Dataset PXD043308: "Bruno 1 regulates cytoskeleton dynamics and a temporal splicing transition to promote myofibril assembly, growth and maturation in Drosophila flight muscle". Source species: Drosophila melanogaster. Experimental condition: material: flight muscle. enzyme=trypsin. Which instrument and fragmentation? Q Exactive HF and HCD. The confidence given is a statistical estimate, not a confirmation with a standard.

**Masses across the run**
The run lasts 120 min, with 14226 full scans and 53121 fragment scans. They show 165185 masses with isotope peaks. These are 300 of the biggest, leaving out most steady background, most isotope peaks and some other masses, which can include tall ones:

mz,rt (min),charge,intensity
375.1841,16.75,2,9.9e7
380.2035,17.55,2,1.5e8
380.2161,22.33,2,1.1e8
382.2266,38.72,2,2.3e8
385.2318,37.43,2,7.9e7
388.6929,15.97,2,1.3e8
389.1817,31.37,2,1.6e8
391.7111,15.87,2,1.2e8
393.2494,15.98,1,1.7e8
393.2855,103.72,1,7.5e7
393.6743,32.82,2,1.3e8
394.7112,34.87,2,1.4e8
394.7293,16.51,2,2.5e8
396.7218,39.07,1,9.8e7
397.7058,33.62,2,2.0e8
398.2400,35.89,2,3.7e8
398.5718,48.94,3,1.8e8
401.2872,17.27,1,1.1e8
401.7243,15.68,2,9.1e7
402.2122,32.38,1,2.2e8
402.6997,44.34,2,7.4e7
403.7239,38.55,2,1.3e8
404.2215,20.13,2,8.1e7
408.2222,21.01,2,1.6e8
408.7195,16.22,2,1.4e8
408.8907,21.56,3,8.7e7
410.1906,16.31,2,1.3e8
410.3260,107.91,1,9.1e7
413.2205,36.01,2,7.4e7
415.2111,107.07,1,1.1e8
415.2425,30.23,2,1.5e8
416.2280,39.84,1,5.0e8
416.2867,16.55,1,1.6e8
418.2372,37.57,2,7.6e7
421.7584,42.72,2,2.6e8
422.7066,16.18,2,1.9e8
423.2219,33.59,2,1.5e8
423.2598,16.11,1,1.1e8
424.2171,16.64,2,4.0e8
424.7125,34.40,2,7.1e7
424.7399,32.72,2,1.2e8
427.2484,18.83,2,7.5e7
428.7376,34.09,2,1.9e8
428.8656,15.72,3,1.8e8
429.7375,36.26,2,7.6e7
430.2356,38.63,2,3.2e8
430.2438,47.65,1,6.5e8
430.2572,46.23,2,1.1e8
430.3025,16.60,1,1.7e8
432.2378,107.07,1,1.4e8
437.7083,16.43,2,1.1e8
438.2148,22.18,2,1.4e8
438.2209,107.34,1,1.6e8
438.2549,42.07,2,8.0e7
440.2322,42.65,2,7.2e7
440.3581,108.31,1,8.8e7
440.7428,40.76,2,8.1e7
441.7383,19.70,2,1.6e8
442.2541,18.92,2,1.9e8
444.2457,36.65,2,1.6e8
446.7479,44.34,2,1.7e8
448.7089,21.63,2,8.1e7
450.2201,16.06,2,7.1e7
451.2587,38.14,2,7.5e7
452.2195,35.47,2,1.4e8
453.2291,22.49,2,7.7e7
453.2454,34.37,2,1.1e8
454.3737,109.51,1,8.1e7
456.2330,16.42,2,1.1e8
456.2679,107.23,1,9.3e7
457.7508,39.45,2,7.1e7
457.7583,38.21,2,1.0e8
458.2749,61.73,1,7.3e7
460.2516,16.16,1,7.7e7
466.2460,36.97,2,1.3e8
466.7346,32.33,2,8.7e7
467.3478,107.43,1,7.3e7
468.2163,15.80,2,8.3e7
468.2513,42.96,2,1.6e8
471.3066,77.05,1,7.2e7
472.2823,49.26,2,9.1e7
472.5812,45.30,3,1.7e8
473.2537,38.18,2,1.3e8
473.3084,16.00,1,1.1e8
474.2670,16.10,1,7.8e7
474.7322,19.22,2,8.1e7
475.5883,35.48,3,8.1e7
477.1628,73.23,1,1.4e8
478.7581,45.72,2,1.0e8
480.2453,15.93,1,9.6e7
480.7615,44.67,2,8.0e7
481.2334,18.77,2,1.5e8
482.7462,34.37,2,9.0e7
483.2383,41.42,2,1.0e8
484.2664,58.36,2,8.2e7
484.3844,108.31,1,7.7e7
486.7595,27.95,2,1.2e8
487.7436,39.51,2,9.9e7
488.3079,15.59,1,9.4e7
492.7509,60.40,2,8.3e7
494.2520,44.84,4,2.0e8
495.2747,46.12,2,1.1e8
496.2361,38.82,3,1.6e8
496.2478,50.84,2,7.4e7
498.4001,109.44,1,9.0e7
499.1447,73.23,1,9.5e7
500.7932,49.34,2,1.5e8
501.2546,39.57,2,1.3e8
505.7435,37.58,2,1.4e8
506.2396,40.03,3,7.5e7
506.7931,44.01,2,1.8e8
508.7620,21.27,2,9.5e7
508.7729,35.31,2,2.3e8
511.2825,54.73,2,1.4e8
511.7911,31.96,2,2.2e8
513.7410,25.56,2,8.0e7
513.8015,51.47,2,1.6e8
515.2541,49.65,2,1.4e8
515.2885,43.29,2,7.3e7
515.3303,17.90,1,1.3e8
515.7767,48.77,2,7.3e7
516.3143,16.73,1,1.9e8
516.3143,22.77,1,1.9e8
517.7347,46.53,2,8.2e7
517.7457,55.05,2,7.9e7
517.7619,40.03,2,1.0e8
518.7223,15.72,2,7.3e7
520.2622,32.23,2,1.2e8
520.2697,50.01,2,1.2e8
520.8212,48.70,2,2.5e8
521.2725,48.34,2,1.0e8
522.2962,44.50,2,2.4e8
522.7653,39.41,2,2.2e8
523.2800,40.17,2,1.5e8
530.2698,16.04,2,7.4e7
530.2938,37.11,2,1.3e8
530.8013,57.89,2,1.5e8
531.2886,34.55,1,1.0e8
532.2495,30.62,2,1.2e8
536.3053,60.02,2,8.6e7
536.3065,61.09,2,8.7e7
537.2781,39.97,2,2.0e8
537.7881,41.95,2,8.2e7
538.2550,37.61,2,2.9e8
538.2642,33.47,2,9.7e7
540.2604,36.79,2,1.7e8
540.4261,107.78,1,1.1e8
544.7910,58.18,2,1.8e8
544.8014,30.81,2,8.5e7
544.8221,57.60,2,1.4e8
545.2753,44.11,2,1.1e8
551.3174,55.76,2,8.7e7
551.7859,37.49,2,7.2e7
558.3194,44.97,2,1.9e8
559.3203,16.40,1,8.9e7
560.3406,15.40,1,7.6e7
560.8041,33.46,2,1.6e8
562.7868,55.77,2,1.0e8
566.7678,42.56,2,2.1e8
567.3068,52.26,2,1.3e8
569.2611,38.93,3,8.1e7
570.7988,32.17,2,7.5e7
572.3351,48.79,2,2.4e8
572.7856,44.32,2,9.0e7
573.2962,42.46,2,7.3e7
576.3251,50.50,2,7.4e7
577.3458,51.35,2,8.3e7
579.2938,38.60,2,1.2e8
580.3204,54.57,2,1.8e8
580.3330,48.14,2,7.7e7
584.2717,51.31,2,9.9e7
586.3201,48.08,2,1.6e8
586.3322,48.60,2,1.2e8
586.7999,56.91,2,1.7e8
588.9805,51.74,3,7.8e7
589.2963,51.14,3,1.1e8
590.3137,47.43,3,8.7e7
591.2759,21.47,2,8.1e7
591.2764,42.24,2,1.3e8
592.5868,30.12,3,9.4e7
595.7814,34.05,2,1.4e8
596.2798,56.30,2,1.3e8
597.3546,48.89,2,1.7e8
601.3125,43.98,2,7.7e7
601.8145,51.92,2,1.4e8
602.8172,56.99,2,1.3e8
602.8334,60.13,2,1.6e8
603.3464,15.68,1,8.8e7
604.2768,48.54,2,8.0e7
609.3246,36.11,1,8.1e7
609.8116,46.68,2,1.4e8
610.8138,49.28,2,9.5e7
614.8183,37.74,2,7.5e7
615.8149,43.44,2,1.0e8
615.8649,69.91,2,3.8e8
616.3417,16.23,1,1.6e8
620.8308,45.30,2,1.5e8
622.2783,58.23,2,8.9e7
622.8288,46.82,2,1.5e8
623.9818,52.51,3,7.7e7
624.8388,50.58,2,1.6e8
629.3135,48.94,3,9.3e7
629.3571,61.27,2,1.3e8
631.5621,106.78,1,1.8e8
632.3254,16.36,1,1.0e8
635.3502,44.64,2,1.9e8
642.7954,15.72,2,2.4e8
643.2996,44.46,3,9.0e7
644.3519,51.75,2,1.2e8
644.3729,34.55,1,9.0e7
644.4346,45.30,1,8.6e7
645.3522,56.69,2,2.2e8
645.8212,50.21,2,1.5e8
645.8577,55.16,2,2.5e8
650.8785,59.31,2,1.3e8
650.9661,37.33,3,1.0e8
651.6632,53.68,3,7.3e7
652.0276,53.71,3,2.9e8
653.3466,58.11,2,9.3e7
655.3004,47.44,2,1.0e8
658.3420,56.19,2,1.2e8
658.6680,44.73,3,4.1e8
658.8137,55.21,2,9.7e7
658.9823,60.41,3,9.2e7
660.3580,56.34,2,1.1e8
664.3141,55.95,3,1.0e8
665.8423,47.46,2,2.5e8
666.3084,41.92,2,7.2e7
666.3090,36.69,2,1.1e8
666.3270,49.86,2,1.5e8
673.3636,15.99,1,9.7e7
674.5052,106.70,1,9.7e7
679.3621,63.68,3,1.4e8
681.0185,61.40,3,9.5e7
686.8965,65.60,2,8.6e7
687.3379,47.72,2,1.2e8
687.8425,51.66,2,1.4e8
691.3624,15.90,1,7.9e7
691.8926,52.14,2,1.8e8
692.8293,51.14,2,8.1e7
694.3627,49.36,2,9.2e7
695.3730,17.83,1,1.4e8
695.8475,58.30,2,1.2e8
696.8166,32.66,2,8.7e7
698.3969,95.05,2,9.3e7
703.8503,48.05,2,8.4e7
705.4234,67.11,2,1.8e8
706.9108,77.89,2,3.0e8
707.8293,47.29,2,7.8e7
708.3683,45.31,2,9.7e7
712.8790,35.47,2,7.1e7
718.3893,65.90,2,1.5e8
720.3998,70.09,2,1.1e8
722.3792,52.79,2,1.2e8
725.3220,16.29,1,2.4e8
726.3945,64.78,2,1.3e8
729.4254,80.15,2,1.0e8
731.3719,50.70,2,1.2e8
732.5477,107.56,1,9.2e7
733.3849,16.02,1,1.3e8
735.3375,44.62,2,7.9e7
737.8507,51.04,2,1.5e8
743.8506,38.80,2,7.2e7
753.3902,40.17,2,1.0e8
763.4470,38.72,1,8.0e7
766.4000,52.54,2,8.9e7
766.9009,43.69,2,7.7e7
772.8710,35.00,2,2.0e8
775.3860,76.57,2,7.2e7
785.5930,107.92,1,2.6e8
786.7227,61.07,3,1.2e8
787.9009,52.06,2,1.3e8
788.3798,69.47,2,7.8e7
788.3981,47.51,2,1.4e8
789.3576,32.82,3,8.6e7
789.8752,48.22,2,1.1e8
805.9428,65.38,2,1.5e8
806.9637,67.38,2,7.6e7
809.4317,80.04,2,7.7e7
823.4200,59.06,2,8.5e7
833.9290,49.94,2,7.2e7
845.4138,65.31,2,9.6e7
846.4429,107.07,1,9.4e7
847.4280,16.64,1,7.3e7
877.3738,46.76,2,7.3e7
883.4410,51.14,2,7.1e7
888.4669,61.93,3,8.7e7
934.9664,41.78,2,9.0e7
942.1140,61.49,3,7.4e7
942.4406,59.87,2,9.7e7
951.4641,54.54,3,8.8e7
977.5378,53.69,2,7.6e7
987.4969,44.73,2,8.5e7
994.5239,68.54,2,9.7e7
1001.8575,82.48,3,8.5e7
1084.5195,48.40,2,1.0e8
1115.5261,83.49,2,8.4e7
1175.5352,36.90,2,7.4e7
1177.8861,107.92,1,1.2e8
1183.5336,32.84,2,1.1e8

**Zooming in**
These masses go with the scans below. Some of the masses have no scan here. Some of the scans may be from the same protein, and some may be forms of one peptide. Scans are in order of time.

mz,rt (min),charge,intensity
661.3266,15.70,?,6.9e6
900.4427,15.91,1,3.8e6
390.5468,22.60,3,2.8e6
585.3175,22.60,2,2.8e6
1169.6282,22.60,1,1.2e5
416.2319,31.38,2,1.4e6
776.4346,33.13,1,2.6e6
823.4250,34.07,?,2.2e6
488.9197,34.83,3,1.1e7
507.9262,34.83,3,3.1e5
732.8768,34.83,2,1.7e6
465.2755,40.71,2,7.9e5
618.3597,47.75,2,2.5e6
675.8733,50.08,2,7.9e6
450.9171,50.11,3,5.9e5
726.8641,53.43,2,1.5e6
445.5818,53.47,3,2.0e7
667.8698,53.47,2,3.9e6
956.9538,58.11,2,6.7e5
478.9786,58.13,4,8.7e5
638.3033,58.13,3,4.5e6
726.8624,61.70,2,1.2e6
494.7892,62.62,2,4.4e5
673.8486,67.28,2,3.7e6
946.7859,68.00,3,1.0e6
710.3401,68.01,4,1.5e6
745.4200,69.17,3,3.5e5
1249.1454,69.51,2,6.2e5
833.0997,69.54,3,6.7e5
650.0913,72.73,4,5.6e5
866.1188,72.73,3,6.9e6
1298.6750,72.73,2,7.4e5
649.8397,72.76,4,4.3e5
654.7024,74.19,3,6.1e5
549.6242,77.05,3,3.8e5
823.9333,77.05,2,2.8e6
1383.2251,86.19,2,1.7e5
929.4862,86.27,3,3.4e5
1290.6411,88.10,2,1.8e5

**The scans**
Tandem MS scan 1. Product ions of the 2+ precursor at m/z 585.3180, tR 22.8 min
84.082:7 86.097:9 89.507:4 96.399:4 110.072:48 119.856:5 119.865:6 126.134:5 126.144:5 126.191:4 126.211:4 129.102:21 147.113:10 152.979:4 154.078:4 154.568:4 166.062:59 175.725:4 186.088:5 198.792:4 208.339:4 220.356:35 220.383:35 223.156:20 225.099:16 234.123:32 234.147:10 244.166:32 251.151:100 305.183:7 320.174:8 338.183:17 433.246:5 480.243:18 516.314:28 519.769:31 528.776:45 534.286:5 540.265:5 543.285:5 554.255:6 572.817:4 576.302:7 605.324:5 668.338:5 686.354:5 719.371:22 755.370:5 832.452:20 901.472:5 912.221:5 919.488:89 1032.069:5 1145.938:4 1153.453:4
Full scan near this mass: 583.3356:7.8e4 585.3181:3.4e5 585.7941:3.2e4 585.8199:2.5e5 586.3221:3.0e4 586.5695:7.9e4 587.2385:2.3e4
Assignments: 147.113 y1 | 234.147 y2 | 305.183 y3 | 433.246 y4 | 534.286 y5 | 605.324 y6 | 719.371 y7 | 832.452 y8 | 919.488 y9 | 528.776 y10^2+ | 251.151 b2 | 338.183 b3 | 129.102 y1-H2O | 901.472 y9-H2O | 519.769 y10-H2O^2+ | 320.174 b3-H2O | 223.156 a2 | 186.088 NA internal | 225.099 HS internal | 84.082 K-NH3 immonium | 86.097 L/I immonium | 110.072 H immonium
Proposed peptide: IHSINATQASK
Match confidence: very high
Protein: transketolase (Tkt, Q9VHN7)

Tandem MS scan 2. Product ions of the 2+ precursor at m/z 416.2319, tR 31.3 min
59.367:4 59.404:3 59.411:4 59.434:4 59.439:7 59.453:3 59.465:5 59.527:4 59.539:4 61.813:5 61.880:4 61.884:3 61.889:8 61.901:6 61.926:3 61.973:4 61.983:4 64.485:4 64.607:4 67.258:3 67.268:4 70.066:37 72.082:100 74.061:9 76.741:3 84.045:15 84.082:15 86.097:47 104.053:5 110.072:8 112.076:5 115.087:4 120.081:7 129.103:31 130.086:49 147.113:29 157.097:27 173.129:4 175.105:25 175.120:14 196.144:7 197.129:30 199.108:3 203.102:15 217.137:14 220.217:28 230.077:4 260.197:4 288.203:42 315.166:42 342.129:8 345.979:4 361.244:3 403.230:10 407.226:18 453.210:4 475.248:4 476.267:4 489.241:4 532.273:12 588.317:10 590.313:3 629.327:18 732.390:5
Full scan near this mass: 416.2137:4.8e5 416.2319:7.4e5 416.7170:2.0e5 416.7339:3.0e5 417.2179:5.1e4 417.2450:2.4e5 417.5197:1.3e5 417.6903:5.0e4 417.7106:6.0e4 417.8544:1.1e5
Assignments: 147.113 y1 | 260.197 y2 | 361.244 y3 | 476.267 y4 | 590.313 y5 | 129.103 y1-H2O | 130.086 y1-NH3 | 453.210 b4-H2O | 407.226 precursor-H2O^2+ | 74.061 T immonium | 84.045 Q-NH3 immonium | 84.082 K-NH3 immonium | 86.097 L/I immonium
Proposed peptide: QLNDTLK
Match confidence: high
Protein: RE01590p (Dmel\CG13126, Q9VL60)

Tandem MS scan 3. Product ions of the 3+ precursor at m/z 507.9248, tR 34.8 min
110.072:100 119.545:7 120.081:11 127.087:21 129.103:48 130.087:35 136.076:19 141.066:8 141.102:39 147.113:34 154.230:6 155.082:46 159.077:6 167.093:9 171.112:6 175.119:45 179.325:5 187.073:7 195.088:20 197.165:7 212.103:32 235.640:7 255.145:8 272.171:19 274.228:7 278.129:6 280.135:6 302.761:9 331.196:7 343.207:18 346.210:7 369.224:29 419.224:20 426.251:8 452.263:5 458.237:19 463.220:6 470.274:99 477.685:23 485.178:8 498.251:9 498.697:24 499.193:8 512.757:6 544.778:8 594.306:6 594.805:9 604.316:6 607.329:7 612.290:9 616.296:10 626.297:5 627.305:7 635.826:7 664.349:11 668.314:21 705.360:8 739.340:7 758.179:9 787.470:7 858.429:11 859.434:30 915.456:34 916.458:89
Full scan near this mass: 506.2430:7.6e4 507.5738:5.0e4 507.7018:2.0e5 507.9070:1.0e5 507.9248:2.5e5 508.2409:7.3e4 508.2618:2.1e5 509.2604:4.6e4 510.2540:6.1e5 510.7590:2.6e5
Assignments: 175.119 y1 | 272.171 y2 | 470.274 y4 | 235.640 y4^2+ | 607.329 y5 | 664.349 y6 | 612.290 y11^2+ | 616.296 b5 | 858.429 b7 | 915.456 b8 | 255.145 y2-NH3 | 452.263 y4-H2O | 141.102 b2-H2O^2+ | 110.072 H immonium
Proposed peptide: K[+57.0215]IDSDLEGHPTPR
Match confidence: very low
Competing matches: KIDSD[+57.0215]LEGHPTPR [very low]; KID[+57.0215]SDLEGHPTPR [very low]
Protein: transketolase (Tkt, Q9VHN7), if the peptide is right

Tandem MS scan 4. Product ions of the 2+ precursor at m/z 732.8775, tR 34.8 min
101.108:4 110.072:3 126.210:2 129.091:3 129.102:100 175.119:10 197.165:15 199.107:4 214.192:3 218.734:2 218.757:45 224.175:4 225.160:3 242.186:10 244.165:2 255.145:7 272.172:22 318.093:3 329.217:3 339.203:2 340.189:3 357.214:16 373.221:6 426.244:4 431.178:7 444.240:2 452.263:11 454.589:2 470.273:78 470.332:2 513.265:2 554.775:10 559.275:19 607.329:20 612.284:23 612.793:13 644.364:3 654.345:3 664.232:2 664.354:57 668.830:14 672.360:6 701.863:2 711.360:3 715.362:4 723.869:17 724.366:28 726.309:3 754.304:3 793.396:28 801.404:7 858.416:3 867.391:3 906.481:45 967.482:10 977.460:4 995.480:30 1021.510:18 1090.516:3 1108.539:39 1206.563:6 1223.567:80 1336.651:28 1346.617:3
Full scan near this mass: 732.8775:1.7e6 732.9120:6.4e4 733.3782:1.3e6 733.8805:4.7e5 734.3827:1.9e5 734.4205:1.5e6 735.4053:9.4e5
Assignments: 175.119 y1 | 272.172 y2 | 373.221 y3 | 470.273 y4 | 607.329 y5 | 664.354 y6 | 793.396 y7 | 906.481 y8 | 1021.510 y9 | 1108.539 y10 | 554.775 y10^2+ | 1223.567 y11 | 612.284 y11^2+ | 1336.651 y12 | 668.830 y12^2+ | 242.186 b2 | 357.214 b3 | 559.275 b5 | 672.360 b6 | 801.404 b7 | 858.416 b8 | 995.480 b9 | 255.145 y2-NH3 | 452.263 y4-H2O | 224.175 b2-H2O | 225.160 b2-NH3 | 339.203 b3-H2O | 340.189 b3-NH3 | 654.345 b6-H2O | 101.108 a1 | 214.192 a2 | 329.217 a3 | 644.364 a6 | 967.482 a9 | 723.869 precursor-H2O^2+ | 724.366 precursor-NH3^2+ | 199.107 PT internal | 318.093 DSD internal | 431.178 IDSD internal | 110.072 H immonium
Proposed peptide: KIDSDLEGHPTPR
Match confidence: very high
Protein: transketolase (Tkt, Q9VHN7)

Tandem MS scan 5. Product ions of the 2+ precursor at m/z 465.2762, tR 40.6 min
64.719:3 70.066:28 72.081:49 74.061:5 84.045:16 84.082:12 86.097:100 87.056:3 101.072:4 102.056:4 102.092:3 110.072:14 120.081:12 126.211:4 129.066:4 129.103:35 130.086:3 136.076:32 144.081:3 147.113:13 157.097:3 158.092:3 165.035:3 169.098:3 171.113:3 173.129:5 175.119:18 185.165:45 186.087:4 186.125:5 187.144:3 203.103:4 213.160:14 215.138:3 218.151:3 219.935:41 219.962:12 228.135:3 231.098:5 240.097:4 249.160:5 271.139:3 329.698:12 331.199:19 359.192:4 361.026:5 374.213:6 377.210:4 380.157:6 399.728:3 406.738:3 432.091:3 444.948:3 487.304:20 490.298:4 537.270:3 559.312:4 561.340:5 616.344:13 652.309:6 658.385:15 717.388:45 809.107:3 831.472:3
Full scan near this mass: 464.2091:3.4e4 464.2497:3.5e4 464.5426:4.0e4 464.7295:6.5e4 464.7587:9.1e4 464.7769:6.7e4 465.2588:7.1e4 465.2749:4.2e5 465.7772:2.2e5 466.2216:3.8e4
Assignments: 175.119 y1 | 374.213 y3 | 487.304 y4 | 616.344 y5 | 717.388 y6 | 359.192 y6^2+ | 213.160 b2 | 158.092 y1-NH3 | 406.738 y7-H2O^2+ | 185.165 a2 | 187.144 LT-CO internal | 203.103 TE-CO internal | 215.138 LT internal | 231.098 TE internal | 72.081 V immonium | 74.061 T immonium | 84.045 E-H2O immonium | 86.097 L/I immonium | 101.072 Q immonium | 102.056 E immonium
Proposed peptide: VLTELAQR
Match confidence: moderate
Protein: RE01590p (Dmel\CG13126, Q9VL60), if the peptide is right

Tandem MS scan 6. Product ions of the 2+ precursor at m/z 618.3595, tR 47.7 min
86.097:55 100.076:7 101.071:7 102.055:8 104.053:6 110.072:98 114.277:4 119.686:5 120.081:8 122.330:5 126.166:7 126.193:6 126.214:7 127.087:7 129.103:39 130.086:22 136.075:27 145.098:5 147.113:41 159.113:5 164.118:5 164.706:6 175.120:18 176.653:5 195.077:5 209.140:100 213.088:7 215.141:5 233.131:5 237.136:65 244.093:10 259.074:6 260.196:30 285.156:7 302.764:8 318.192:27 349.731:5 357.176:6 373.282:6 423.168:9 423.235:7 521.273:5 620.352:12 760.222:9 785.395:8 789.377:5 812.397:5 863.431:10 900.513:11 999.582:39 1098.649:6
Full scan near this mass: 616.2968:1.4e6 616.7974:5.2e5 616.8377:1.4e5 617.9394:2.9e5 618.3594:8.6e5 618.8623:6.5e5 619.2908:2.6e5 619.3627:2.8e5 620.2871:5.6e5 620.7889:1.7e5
Assignments: 147.113 y1 | 260.196 y2 | 373.282 y3 | 900.513 y8 | 999.582 y9 | 1098.649 y10 | 237.136 b2 | 521.273 b5 | 620.352 b6 | 863.431 b8 | 129.103 y1-H2O | 130.086 y1-NH3 | 318.192 b3-H2O | 209.140 a2 | 244.093 NE internal | 285.156 VNA internal | 357.176 NEI internal | 86.097 L/I immonium | 102.055 E immonium | 110.072 H immonium
Proposed peptide: HVVNAVNEILK
Match confidence: very high
Protein: transketolase (Tkt, Q9VHN7)

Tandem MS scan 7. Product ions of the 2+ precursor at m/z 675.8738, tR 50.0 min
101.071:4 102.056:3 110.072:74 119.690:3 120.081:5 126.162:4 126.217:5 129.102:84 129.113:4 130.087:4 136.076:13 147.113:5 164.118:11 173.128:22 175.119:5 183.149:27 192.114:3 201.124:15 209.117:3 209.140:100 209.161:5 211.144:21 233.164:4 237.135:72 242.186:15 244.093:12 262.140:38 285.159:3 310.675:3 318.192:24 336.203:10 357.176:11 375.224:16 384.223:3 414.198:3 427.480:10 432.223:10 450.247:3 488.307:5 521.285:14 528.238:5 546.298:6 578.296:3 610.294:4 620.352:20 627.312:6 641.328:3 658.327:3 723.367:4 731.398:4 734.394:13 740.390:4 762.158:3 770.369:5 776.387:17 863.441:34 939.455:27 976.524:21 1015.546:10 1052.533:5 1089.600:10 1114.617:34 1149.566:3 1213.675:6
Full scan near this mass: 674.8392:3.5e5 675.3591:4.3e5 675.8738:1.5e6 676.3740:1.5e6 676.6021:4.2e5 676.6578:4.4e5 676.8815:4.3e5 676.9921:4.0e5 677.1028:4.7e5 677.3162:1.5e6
Against scan 6, the neutral mass is about 115.03 Da heavier. Shared peaks include that scan's b2, b5, b6 and b8. Moved by the same mass: that scan's y1 to 262.140 (y2 here), y2 to 375.224 (y3 here), y3 to 488.307 (y4 here), y8 to 1015.546 (y9 here), y9 to 1114.617 (y10 here).
Assignments: 262.140 y2 | 375.224 y3 | 488.307 y4 | 731.398 y6 | 1015.546 y9 | 1114.617 y10 | 1213.675 y11 | 237.135 b2 | 336.203 b3 | 450.247 b4 | 521.285 b5 | 620.352 b6 | 310.675 b6^2+ | 734.394 b7 | 863.441 b8 | 432.223 b8^2+ | 976.524 b9 | 1089.600 b10 | 318.192 b3-H2O | 209.140 a2 | 242.186 LK internal | 244.093 NE internal | 357.176 NEI internal | 384.223 VVNA internal | 414.198 AVNE internal | 102.056 E immonium | 110.072 H immonium
Proposed peptide: HVVNAVNEILKD
Match confidence: very high
Protein: transketolase (Tkt, Q9VHN7)

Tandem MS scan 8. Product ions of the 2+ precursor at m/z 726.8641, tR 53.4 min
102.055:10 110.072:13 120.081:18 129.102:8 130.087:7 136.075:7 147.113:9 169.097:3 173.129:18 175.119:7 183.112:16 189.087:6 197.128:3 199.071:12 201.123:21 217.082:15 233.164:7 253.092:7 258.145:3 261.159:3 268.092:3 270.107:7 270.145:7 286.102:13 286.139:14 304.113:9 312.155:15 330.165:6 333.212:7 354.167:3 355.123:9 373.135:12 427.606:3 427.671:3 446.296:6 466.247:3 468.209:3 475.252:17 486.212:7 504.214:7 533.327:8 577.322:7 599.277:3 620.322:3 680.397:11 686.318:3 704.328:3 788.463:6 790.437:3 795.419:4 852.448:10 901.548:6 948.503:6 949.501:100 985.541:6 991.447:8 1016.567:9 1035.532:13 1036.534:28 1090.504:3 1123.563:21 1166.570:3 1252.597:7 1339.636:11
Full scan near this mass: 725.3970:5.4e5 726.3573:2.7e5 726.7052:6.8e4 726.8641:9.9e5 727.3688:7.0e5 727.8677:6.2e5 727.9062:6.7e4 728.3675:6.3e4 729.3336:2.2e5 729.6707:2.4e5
Assignments: 147.113 y1 | 333.212 y3 | 446.296 y4 | 533.327 y5 | 680.397 y6 | 795.419 y7 | 852.448 y8 | 949.501 y9 | 475.252 y9^2+ | 1036.534 y10 | 1123.563 y11 | 1252.597 y12 | 1339.636 y13 | 201.123 b2 | 330.165 b3 | 129.102 y1-H2O | 130.087 y1-NH3 | 466.247 y9-H2O^2+ | 183.112 b2-H2O | 312.155 b3-H2O | 173.129 a2 | 189.087 SE-CO internal | 199.071 SE-H2O internal | 217.082 SE internal | 270.107 PGD internal | 286.102 SES-H2O internal | 304.113 SES internal | 102.055 E immonium | 120.081 F immonium
Proposed peptide: ISESSPGDFSLSVK
Match confidence: very high
Protein: Growth factor receptor-bound protein 2 (drk, Q08012)

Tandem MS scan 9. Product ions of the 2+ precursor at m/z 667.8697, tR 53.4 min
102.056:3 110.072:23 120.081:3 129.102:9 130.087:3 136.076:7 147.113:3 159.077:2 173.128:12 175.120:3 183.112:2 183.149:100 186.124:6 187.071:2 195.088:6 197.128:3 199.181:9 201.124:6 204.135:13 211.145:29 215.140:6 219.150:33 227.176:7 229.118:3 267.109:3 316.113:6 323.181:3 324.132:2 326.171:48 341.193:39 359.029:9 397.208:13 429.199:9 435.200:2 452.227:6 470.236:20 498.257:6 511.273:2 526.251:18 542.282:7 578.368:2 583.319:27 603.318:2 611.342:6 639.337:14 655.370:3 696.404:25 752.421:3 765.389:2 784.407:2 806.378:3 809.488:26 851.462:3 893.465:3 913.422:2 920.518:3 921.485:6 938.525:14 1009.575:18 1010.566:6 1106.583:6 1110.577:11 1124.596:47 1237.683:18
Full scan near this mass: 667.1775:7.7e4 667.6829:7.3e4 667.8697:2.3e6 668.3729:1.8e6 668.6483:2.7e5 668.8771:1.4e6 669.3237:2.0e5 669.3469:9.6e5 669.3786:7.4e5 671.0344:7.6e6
Assignments: 147.113 y1 | 204.135 y2 | 341.193 y3 | 470.236 y4 | 583.319 y5 | 696.404 y6 | 809.488 y7 | 938.525 y8 | 1009.575 y9 | 1124.596 y10 | 1237.683 y11 | 211.145 b2 | 326.171 b3 | 397.208 b4 | 526.251 b5 | 639.337 b6 | 752.421 b7 | 129.102 y1-H2O | 130.087 y1-NH3 | 186.124 y2-H2O | 323.181 y3-H2O | 452.227 y4-H2O | 920.518 y8-H2O | 1106.583 y10-H2O | 183.149 a2 | 498.257 a5 | 611.342 a6 | 159.077 DA-CO internal | 187.071 DA internal | 195.088 HG internal | 199.181 LI-CO internal | 201.124 LD-CO internal | 227.176 LI internal | 229.118 LD internal | 267.109 EH internal | 316.113 DAE internal | 324.132 EHG internal | 429.199 LDAE internal | 102.056 E immonium | 110.072 H immonium
Proposed peptide: PLDAELIIEHGK
Match confidence: very high
Protein: transketolase (Tkt, Q9VHN7)

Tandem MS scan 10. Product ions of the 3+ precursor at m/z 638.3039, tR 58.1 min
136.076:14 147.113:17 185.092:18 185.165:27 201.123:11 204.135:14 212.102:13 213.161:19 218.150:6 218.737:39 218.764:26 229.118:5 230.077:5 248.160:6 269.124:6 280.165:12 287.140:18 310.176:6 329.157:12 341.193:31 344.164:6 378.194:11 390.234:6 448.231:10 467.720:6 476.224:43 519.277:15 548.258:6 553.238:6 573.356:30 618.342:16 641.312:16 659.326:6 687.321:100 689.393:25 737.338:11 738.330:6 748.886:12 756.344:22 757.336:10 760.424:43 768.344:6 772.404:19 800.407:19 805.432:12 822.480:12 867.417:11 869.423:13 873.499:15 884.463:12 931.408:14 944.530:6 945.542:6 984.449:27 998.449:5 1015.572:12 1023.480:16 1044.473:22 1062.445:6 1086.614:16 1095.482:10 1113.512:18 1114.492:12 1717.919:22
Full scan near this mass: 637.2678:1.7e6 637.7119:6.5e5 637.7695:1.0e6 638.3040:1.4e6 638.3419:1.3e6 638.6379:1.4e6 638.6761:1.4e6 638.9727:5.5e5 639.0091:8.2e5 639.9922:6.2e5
Assignments: 147.113 y1 | 204.135 y2 | 341.193 y3 | 641.312 y5 | 756.344 y6 | 869.423 y7 | 984.449 y8 | 1113.512 y9 | 329.157 b3 | 476.224 b4 | 287.140 b5^2+ | 687.321 b6 | 344.164 b6^2+ | 800.407 b7 | 1044.473 b9 | 738.330 y6-H2O | 1095.482 y9-H2O | 448.231 a4 | 659.326 a6 | 772.404 a7
Proposed peptide: GRDFPNIEDLDNWHGK
Match confidence: very high
Protein: transketolase (Tkt, Q9VHN7)

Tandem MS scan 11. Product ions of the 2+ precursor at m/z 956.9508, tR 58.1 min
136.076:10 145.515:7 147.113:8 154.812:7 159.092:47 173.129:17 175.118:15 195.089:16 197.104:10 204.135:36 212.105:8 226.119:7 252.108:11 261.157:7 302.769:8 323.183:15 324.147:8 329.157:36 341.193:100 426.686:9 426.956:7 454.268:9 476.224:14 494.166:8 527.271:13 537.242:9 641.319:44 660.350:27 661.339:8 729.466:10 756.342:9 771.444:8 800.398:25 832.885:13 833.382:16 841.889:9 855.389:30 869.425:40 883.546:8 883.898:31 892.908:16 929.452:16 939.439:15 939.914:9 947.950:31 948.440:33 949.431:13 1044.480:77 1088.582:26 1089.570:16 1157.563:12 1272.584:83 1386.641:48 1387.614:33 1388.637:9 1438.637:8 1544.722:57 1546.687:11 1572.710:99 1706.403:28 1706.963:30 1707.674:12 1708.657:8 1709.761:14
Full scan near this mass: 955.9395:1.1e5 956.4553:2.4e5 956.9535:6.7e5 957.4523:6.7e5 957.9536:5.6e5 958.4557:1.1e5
The same neutral mass as scan 10, in a different charge state and at about the same time. Recurring here: that scan's b7, b9, y1, y2, y3, y5, y6 and y7.
Assignments: 147.113 y1 | 204.135 y2 | 341.193 y3 | 527.271 y4 | 641.319 y5 | 756.342 y6 | 869.425 y7 | 329.157 b3 | 476.224 b4 | 800.398 b7 | 929.452 b8 | 1044.480 b9 | 1157.563 b10 | 1272.584 b11 | 1386.641 b12 | 1572.710 b13 | 1709.761 b14 | 855.389 b14^2+ | 883.898 b15^2+ | 323.183 y3-H2O | 841.889 y14-NH3^2+ | 197.104 b2-NH3 | 1544.722 a13 | 947.950 precursor-H2O^2+ | 948.440 precursor-NH3^2+ | 195.089 HG internal | 212.105 PN internal | 324.147 WH internal | 159.092 W immonium
Proposed peptide: GRDFPNIEDLDNWHGK
Match confidence: very high
Protein: transketolase (Tkt, Q9VHN7)

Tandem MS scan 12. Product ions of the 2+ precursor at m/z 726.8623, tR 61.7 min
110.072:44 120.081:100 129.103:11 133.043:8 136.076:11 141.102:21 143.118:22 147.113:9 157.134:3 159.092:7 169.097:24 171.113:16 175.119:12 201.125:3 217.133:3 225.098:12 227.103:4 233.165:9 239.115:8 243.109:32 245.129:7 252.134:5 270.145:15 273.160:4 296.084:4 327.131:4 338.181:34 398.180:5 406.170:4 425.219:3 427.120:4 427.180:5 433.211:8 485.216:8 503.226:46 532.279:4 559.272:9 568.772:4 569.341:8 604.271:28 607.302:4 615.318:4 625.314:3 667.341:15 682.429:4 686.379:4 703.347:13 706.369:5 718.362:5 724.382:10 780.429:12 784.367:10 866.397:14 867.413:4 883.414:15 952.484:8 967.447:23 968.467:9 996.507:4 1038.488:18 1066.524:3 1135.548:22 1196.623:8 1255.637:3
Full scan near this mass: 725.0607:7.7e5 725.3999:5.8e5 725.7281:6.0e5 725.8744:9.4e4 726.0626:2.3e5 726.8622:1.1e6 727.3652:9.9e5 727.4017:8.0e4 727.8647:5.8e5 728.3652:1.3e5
Assignments: 243.109 y2 | 406.170 y3 | 503.226 y4 | 604.271 y5 | 703.347 y6 | 866.397 y7 | 967.447 y8 | 1038.488 y9 | 1135.548 y10 | 171.113 b2 | 225.098 y2-H2O | 485.216 y4-H2O | 559.272 y10-H2O^2+ | 143.118 a2 | 718.362 precursor-NH3^2+ | 141.102 PA-CO internal | 169.097 PA internal | 201.125 VT internal | 217.133 FP-CO internal | 245.129 FP internal | 252.134 PAT-H2O internal | 270.145 PAT internal | 398.180 PYH internal | 433.211 PATY internal | 532.279 PATYV internal | 110.072 H immonium | 120.081 F immonium | 136.076 Y immonium
Proposed peptide: GIFPATYVTPYHS
Match confidence: very high
Protein: Growth factor receptor-bound protein 2 (drk, Q08012)

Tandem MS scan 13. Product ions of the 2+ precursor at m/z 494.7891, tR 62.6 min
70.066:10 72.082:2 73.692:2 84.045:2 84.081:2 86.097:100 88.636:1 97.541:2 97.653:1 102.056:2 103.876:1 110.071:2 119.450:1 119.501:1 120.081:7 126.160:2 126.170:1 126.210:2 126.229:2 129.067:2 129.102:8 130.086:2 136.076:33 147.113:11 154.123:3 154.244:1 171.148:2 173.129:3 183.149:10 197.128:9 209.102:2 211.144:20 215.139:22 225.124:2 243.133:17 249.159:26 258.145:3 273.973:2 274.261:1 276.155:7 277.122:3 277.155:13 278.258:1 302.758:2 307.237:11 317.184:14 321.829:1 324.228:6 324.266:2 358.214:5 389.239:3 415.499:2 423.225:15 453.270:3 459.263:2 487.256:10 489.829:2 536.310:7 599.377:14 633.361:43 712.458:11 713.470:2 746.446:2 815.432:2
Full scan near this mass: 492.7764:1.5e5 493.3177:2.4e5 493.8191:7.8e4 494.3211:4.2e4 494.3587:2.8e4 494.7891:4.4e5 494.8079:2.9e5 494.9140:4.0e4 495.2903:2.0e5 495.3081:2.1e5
Assignments: 147.113 y1 | 276.155 y2 | 423.225 y3 | 536.310 y4 | 633.361 y5 | 317.184 y5^2+ | 746.446 y6 | 243.133 b2 | 453.270 b4 | 129.102 y1-H2O | 130.086 y1-NH3 | 258.145 y2-H2O | 225.124 b2-H2O | 102.056 a1 | 215.139 a2 | 183.149 IP-CO internal | 211.144 IP internal | 324.228 LIP internal | 358.214 PLF internal | 487.256 PLFE internal | 70.066 P immonium | 84.045 E-H2O immonium | 84.081 K-NH3 immonium | 86.097 L/I immonium | 120.081 F immonium
Proposed peptide: ELIPLFEK
Match confidence: very high
Protein: Phosphatase Herzog (hzg, M9PFN0)

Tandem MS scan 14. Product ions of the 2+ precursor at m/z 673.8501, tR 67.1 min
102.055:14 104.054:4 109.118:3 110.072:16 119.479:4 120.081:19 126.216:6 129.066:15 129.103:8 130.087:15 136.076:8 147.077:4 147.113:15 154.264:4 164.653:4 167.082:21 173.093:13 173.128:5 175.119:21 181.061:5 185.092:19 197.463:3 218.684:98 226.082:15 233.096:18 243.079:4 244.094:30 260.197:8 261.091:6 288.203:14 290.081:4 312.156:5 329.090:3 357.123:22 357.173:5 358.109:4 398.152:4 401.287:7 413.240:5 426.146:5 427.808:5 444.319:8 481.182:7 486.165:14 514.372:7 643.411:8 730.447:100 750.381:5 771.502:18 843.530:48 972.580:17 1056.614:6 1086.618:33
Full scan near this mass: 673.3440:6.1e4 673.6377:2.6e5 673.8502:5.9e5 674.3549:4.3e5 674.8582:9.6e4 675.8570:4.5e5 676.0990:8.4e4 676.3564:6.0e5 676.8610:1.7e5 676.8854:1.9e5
Assignments: 175.119 y1 | 288.203 y2 | 401.287 y3 | 514.372 y4 | 643.411 y5 | 730.447 y6 | 843.530 y7 | 972.580 y8 | 1086.618 y9 | 261.091 b2 | 243.079 b2-H2O | 357.123 b3-H2O | 358.109 b3-NH3 | 486.165 b4-H2O | 102.055 a1 | 233.096 a2 | 226.082 NE-H2O internal | 244.094 NE internal | 104.054 M immonium
Proposed peptide: EMNEISELILR
Match confidence: very high
Protein: RE01590p (Dmel\CG13126, Q9VL60)

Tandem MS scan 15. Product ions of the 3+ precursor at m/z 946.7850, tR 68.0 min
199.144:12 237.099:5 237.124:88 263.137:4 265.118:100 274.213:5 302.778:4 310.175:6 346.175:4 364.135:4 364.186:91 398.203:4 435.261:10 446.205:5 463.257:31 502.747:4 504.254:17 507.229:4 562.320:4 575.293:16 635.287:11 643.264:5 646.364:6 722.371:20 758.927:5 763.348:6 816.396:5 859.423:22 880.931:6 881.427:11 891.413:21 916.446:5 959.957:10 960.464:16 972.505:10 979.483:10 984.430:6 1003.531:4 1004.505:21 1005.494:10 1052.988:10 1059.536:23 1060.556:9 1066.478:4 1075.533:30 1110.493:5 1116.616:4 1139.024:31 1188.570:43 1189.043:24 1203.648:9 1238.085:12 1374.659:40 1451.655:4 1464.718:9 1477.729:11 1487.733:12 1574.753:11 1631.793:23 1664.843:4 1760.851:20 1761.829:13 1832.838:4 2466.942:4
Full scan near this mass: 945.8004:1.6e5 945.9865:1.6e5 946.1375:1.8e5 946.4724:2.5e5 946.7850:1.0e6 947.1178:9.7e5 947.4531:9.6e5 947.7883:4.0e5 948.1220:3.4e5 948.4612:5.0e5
Assignments: 310.175 y2 | 504.254 y4 | 575.293 y5 | 722.371 y6 | 859.423 y7 | 972.505 y8 | 1059.536 y9 | 1188.570 y10 | 1374.659 y11 | 1487.733 y12 | 1574.753 y13 | 1631.793 y14 | 816.396 y14^2+ | 1760.851 y15 | 880.931 y15^2+ | 916.446 y16^2+ | 959.957 y17^2+ | 1052.988 y19^2+ | 1110.493 y20^2+ | 1139.024 y21^2+ | 1238.085 y23^2+ | 265.118 b2 | 364.186 b3 | 463.257 b4 | 562.320 b5 | 346.175 b3-H2O | 1761.829 b17-H2O | 237.124 a2 | 435.261 a4 | 199.144 VV internal | 263.137 YV internal | 881.427 y15^2+ isotope | 960.464 y17^2+ isotope
Proposed peptide: TYVVVGDGESAEGSIWESLHFAGHYK
Match confidence: very high
Protein: transketolase (Tkt, Q9VHN7)

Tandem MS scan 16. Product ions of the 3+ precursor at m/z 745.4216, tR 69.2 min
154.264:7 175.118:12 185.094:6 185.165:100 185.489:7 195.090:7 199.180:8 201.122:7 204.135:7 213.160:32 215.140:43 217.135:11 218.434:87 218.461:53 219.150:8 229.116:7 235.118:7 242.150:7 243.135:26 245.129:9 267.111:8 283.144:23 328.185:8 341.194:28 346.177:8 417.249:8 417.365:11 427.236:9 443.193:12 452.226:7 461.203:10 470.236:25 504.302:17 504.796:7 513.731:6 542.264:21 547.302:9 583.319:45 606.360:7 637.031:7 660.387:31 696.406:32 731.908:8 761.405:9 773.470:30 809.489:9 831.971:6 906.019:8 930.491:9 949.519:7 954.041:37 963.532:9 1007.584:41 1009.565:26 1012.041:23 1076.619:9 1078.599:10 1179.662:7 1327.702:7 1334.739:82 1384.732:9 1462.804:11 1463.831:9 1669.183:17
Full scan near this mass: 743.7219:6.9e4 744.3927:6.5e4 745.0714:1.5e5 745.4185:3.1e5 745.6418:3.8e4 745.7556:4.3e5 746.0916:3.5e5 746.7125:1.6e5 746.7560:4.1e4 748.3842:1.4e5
Relative to scan 9, the neutral mass is about 899.52 Da heavier. Recurring here: that scan's y2, y3, y4, y5, y6, y7 and y9.
Assignments: 204.135 y2 | 341.194 y3 | 470.236 y4 | 583.319 y5 | 696.406 y6 | 809.489 y7 | 1009.565 y9 | 1334.739 y12 | 1462.804 y13 | 731.908 y13^2+ | 831.971 y15^2+ | 954.041 y17^2+ | 213.160 b2 | 328.185 b3 | 452.226 y4-H2O | 761.405 b14-NH3^2+ | 185.165 a2 | 195.090 HG internal | 201.122 TV internal | 215.140 EL-CO internal | 217.135 PF-CO internal | 229.116 ID internal | 243.135 EL internal | 245.129 PF internal | 267.111 EH internal | 346.177 PFT internal | 461.203 DPFT internal
Proposed peptide: VIDPFTVKPLDAELIIEHGK
Match confidence: very high
Protein: transketolase (Tkt, Q9VHN7)

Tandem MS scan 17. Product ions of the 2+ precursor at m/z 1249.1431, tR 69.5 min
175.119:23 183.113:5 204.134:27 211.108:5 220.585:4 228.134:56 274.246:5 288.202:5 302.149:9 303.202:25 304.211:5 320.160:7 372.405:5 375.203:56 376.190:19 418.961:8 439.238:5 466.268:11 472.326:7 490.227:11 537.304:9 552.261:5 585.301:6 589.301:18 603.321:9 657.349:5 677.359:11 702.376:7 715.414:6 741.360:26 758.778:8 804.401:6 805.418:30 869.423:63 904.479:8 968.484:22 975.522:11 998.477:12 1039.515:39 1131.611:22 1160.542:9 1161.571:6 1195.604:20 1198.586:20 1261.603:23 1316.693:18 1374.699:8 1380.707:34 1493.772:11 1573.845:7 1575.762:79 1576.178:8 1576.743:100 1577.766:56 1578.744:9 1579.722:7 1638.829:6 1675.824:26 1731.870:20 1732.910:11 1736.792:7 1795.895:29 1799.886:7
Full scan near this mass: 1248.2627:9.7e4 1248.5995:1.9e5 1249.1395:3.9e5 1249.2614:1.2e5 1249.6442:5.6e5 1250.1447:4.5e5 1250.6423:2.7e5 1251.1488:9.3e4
Assignments: 204.134 y2 | 303.202 y3 | 466.268 y4 | 537.304 y5 | 741.360 y7 | 869.423 y9 | 968.484 y10 | 1039.515 y11 | 1195.604 y13 | 1380.707 y15 | 1493.772 y16 | 1795.895 y20 | 228.134 b2 | 375.203 b3 | 603.321 b5 | 702.376 b6 | 677.359 y7-CH4SO | 805.418 y9-CH4SO | 975.522 y11-CH4SO | 1131.611 y13-CH4SO | 1316.693 y15-CH4SO | 211.108 b2-NH3 | 585.301 b5-H2O | 320.160 YVG internal | 490.227 NFID internal
Proposed peptide: LNFIDVGTGSLGQGVAVGAGM[+15.9949]AYVGK
Match confidence: very high
Protein: transketolase (Tkt, Q9VHN7)

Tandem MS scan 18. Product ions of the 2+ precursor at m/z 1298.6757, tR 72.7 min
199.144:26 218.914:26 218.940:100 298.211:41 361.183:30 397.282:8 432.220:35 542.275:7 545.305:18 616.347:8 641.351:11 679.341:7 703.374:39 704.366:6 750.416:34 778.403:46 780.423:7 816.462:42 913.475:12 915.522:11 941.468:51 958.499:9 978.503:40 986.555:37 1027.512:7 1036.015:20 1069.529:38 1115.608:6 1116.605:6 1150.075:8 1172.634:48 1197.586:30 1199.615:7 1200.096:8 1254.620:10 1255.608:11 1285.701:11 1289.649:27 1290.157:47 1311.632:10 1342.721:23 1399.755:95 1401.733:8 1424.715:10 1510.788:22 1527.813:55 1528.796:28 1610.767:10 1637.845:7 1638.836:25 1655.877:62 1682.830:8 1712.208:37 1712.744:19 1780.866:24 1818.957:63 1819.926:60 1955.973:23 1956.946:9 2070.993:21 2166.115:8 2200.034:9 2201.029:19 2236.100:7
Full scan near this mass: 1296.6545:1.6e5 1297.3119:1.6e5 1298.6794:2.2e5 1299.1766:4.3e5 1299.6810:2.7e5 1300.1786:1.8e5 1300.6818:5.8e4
Assignments: 361.183 y3 | 432.220 y4 | 545.305 y5 | 616.347 y6 | 703.374 y7 | 816.462 y8 | 915.522 y9 | 986.555 y10 | 1115.608 y11 | 1172.634 y12 | 1285.701 y13 | 1342.721 y14 | 1399.755 y15 | 1527.813 y16 | 1655.877 y17 | 1818.957 y18 | 1955.973 y19 | 978.503 y19^2+ | 2070.993 y20 | 1036.015 y20^2+ | 2200.034 y21 | 1150.075 y22^2+ | 1199.615 y23^2+ | 199.144 b2 | 298.211 b3 | 397.282 b4 | 641.351 b6 | 778.403 b7 | 941.468 b8 | 1069.529 b9 | 1197.586 b10 | 1254.620 b11 | 1311.632 b12 | 1424.715 b13 | 1610.767 b15 | 1780.866 b17 | 1510.788 y16-NH3 | 1637.845 y17-H2O | 1638.836 y17-NH3 | 1027.512 y20-NH3^2+ | 750.416 a7 | 913.475 a8 | 1289.649 precursor-H2O^2+ | 1290.157 precursor-NH3^2+ | 1116.605 y11 isotope | 2201.029 y21 isotope
Proposed peptide: VVVVEDHYQQGGLGEAVLSALAGER
Match confidence: very high
Protein: transketolase (Tkt, Q9VHN7)

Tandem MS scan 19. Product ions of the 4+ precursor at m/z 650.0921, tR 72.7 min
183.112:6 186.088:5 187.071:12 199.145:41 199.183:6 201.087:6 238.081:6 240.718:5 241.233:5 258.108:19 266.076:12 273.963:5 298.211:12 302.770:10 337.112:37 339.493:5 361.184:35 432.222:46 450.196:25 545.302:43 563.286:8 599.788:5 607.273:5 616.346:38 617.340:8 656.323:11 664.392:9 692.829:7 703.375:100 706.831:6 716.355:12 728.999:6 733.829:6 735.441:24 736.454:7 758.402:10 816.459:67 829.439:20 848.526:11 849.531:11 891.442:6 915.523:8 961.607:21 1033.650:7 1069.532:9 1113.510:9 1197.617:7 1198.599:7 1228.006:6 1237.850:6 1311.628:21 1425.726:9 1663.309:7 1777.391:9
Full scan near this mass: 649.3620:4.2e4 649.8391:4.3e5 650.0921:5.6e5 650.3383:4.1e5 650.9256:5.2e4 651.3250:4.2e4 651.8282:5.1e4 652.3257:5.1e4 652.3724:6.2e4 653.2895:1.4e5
Assignments: 361.184 y3 | 432.222 y4 | 545.302 y5 | 616.346 y6 | 703.375 y7 | 816.459 y8 | 915.523 y9 | 199.145 b2 | 298.211 b3 | 1069.532 b9 | 1311.628 b12 | 656.323 b12^2+ | 186.088 QG internal | 187.071 GE internal | 201.087 EA internal | 258.108 GEA internal
Proposed peptide: VVVVEDHYQQGGLGEAVLSALAGER at M+1
Match confidence: high
Protein: transketolase (Tkt, Q9VHN7)

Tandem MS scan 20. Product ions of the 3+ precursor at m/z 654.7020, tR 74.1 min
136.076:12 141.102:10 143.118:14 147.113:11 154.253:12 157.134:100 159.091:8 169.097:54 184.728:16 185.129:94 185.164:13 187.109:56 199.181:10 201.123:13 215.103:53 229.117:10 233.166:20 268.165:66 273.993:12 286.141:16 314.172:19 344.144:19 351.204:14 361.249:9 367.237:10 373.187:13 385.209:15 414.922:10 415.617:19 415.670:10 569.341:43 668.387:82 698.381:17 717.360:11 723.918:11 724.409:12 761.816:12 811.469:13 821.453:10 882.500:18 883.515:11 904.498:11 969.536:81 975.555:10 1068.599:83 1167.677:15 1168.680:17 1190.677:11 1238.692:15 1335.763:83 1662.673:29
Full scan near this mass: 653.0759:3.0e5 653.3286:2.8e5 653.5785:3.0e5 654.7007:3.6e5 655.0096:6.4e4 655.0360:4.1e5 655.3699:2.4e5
Assignments: 147.113 y1 | 361.249 y3 | 569.341 y5 | 698.381 y6 | 811.469 y7 | 882.500 y8 | 969.536 y9 | 1068.599 y10 | 1167.677 y11 | 1335.763 y13 | 668.387 y13^2+ | 185.129 b2 | 975.555 b10-H2O | 157.134 a2 | 141.102 PA-CO internal | 169.097 PA internal | 187.109 VS internal | 201.123 VE-CO internal | 215.103 VD internal | 229.117 VE internal | 268.165 PAV internal | 286.141 AVD internal | 314.172 VDV internal | 344.144 DVE internal | 367.237 PAVV internal | 385.209 AVDV internal | 1168.680 y11 isotope
Proposed peptide: IAVDVEPAVVSALEHATLK
Match confidence: very high
Protein: RE01590p (Dmel\CG13126, Q9VL60)

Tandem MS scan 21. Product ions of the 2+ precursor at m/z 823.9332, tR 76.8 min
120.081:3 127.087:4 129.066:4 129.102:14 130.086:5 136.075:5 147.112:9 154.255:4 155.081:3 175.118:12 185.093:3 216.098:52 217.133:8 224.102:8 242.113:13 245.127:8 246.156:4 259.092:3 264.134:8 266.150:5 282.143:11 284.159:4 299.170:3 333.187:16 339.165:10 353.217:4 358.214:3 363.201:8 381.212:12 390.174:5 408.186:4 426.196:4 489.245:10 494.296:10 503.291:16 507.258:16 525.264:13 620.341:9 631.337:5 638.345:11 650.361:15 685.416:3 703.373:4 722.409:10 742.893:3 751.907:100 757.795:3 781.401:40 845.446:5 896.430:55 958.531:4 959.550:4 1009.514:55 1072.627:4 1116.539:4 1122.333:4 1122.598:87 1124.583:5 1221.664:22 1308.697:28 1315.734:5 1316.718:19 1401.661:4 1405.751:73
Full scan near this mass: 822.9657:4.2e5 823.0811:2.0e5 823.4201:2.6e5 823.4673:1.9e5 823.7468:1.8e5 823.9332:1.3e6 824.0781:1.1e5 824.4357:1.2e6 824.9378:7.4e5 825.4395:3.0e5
Assignments: 175.118 y1 | 246.156 y2 | 333.187 y3 | 503.291 y5 | 650.361 y6 | 781.401 y7 | 896.430 y8 | 1009.514 y9 | 1122.598 y10 | 1221.664 y11 | 1308.697 y12 | 1405.751 y13 | 703.373 y13^2+ | 751.907 y14^2+ | 242.113 b3 | 339.165 b4 | 426.196 b5 | 525.264 b6 | 638.345 b7 | 742.893 y14-H2O^2+ | 224.102 b3-H2O | 408.186 b5-H2O | 507.258 b6-H2O | 620.341 b7-H2O | 127.087 GP-CO internal | 155.081 GP internal | 185.093 PS internal | 264.134 PPS-H2O internal | 266.150 PSV-H2O internal | 282.143 PPS internal | 284.159 PSV internal | 381.212 PPSV internal | 494.296 PPSVL internal | 120.081 F immonium
Proposed peptide: SGPPSVLIDMFGISAR
Match confidence: very high
Protein: transketolase (Tkt, Q9VHN7)

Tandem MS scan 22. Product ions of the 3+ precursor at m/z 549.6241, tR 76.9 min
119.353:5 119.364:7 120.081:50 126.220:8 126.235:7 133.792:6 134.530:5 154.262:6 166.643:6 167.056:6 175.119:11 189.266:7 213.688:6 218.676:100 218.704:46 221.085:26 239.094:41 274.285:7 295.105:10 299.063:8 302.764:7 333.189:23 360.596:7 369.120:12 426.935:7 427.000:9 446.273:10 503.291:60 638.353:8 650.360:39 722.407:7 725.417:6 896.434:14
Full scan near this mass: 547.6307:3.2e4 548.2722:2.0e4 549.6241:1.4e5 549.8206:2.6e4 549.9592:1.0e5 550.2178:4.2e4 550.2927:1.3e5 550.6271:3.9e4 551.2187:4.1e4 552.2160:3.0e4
Same neutral mass as scan 21, at another charge and at about the same time. Shared peaks include scan 21's b7, y1, y3, y5, y6 and y8.
Assignments: 175.119 y1 | 333.189 y3 | 446.273 y4 | 503.291 y5 | 650.360 y6 | 896.434 y8 | 638.353 b7 | 120.081 F immonium
Proposed peptide: SGPPSVLIDMFGISAR
Match confidence: high
Protein: transketolase (Tkt, Q9VHN7)

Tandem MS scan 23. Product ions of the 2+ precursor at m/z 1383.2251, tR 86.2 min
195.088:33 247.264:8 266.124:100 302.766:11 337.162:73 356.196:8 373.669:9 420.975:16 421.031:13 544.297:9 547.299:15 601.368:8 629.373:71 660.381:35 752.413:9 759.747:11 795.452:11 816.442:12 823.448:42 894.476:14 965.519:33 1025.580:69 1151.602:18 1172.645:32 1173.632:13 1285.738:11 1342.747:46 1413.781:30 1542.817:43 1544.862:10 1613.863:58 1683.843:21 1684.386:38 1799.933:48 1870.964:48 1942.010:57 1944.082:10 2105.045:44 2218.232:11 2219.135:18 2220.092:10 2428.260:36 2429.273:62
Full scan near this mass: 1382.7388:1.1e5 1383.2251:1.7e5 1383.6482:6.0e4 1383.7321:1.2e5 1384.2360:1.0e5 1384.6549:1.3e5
Assignments: 629.373 y5 | 1025.580 y9 | 1172.645 y10 | 1285.738 y11 | 1342.747 y12 | 1413.781 y13 | 1542.817 y14 | 1613.863 y15 | 1799.933 y16 | 1870.964 y17 | 1942.010 y18 | 2105.045 y19 | 2428.260 y22 | 195.088 b2 | 266.124 b3 | 337.162 b4 | 547.299 b6 | 660.381 b7 | 823.448 b8 | 894.476 b9 | 965.519 b10 | 1151.602 b11 | 795.452 a8 | 2429.273 y22 isotope
Proposed peptide: GHAAPILYAAWAEAGLFPIADLNNLR at M+1
Match confidence: high
Protein: transketolase (Tkt, Q9VHN7)

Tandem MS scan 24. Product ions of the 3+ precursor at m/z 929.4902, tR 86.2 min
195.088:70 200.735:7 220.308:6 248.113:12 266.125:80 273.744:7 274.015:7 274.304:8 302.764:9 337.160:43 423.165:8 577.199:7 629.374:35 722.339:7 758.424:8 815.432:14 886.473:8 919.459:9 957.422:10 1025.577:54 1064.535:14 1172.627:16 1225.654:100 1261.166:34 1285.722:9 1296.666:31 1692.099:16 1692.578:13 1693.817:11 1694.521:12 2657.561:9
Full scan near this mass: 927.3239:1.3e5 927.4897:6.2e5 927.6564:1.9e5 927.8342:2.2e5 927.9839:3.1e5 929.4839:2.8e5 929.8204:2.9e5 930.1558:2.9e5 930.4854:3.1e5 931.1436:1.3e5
Assignments: 629.374 y5 | 815.432 y7 | 1025.577 y9 | 1172.627 y10 | 1285.722 y11 | 1225.654 y22^2+ | 1261.166 y23^2+ | 1296.666 y24^2+ | 195.088 b2 | 266.125 b3 | 337.160 b4 | 248.113 b3-H2O
Proposed peptide: GHAAPILYAAWAEAGLFPIADLNNLR and a sodium ion in place of a proton (+21.982 Da), position not fixed by the fragments
Match confidence: low
Protein: transketolase (Tkt, Q9VHN7), if the peptide is right

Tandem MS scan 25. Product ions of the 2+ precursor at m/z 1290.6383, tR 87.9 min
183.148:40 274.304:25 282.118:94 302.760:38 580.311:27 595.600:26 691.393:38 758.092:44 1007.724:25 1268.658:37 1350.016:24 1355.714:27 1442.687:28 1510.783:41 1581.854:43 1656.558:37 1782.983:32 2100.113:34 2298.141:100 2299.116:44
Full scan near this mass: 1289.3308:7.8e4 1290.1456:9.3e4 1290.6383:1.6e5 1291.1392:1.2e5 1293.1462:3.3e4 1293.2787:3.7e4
Assignments: 691.393 y5 | 1268.658 y10 | 1510.783 y12 | 1581.854 y13 | 2298.141 y20 | 282.118 b3
Proposed peptide: SGHPTSC[+57.0215]ASIAEIMSVLFFQQLR at M+1
Match confidence: low
Protein: transketolase (Tkt, Q9VHN7), if the peptide is right

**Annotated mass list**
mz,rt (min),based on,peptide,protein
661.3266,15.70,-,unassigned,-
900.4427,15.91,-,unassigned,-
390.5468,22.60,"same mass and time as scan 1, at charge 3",IHSINATQASK,Tkt
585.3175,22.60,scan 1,IHSINATQASK,Tkt
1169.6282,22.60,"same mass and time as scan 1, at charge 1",IHSINATQASK,Tkt
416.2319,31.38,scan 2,QLNDTLK,RE01590p (Q9VL60)
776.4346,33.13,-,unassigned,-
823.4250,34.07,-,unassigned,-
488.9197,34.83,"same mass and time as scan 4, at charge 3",KIDSDLEGHPTPR,Tkt
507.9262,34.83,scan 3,K[+57.0215]IDSDLEGHPTPR (only a guess),"Tkt, if the peptide is right"
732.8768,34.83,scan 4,KIDSDLEGHPTPR,Tkt
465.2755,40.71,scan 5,VLTELAQR (uncertain),"RE01590p (Q9VL60), if the peptide is right"
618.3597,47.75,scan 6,HVVNAVNEILK,Tkt
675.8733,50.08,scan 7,HVVNAVNEILKD,Tkt
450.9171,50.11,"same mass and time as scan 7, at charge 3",HVVNAVNEILKD,Tkt
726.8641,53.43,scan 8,ISESSPGDFSLSVK,drk
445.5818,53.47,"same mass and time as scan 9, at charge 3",PLDAELIIEHGK,Tkt
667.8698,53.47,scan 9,PLDAELIIEHGK,Tkt
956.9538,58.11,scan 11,GRDFPNIEDLDNWHGK,Tkt
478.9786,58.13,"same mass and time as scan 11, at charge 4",GRDFPNIEDLDNWHGK,Tkt
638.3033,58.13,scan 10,GRDFPNIEDLDNWHGK,Tkt
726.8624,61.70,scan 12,GIFPATYVTPYHS,drk
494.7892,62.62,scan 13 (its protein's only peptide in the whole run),ELIPLFEK,hzg (rests on one peptide)
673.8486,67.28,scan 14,EMNEISELILR,RE01590p (Q9VL60)
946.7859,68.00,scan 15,TYVVVGDGESAEGSIWESLHFAGHYK,Tkt
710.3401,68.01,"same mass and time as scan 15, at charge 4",TYVVVGDGESAEGSIWESLHFAGHYK,Tkt
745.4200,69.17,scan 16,VIDPFTVKPLDAELIIEHGK,Tkt
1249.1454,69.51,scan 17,LNFIDVGTGSLGQGVAVGAGM[+15.9949]AYVGK,Tkt
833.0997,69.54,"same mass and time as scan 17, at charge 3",LNFIDVGTGSLGQGVAVGAGM[+15.9949]AYVGK,Tkt
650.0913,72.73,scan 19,VVVVEDHYQQGGLGEAVLSALAGER at M+1,Tkt
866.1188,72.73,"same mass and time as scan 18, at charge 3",VVVVEDHYQQGGLGEAVLSALAGER,Tkt
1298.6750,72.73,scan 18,VVVVEDHYQQGGLGEAVLSALAGER,Tkt
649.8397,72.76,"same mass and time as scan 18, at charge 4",VVVVEDHYQQGGLGEAVLSALAGER,Tkt
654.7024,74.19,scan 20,IAVDVEPAVVSALEHATLK,RE01590p (Q9VL60)
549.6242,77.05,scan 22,SGPPSVLIDMFGISAR,Tkt
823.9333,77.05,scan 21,SGPPSVLIDMFGISAR,Tkt
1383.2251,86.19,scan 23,GHAAPILYAAWAEAGLFPIADLNNLR at M+1,Tkt
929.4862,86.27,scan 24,GHAAPILYAAWAEAGLFPIADLNNLR with a sodium ion in place of a proton (+21.982 Da) (unlocalised) (only a guess),"Tkt, if the peptide is right"
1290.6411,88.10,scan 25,SGHPTSC[+57.0215]ASIAEIMSVLFFQQLR at M+1 (uncertain),"Tkt, if the peptide is right"

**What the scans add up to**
- Scans 1, 4, 6, 7, 9, 10, 11, 15, 16, 17, 18, 19, 21, 22 and 23: 12 peptides of transketolase (Tkt, Q9VHN7). These scans cover residues 23-33, 75-139, 148-173, 247-262, 535-554, 560-584 and 599-626 of its 626 residues. Scans 3, 24 and 25 may belong here too.
- Scans 2, 14 and 20: 3 peptides of RE01590p (Dmel\CG13126, Q9VL60). These scans cover residues 23-41, 59-65 and 226-236 of its 463 residues. Scan 5 may belong here too.
- Scans 8 and 12: 2 peptides of Growth factor receptor-bound protein 2 (drk, Q08012). These scans cover residues 86-99 and 199-211 of its 211 residues.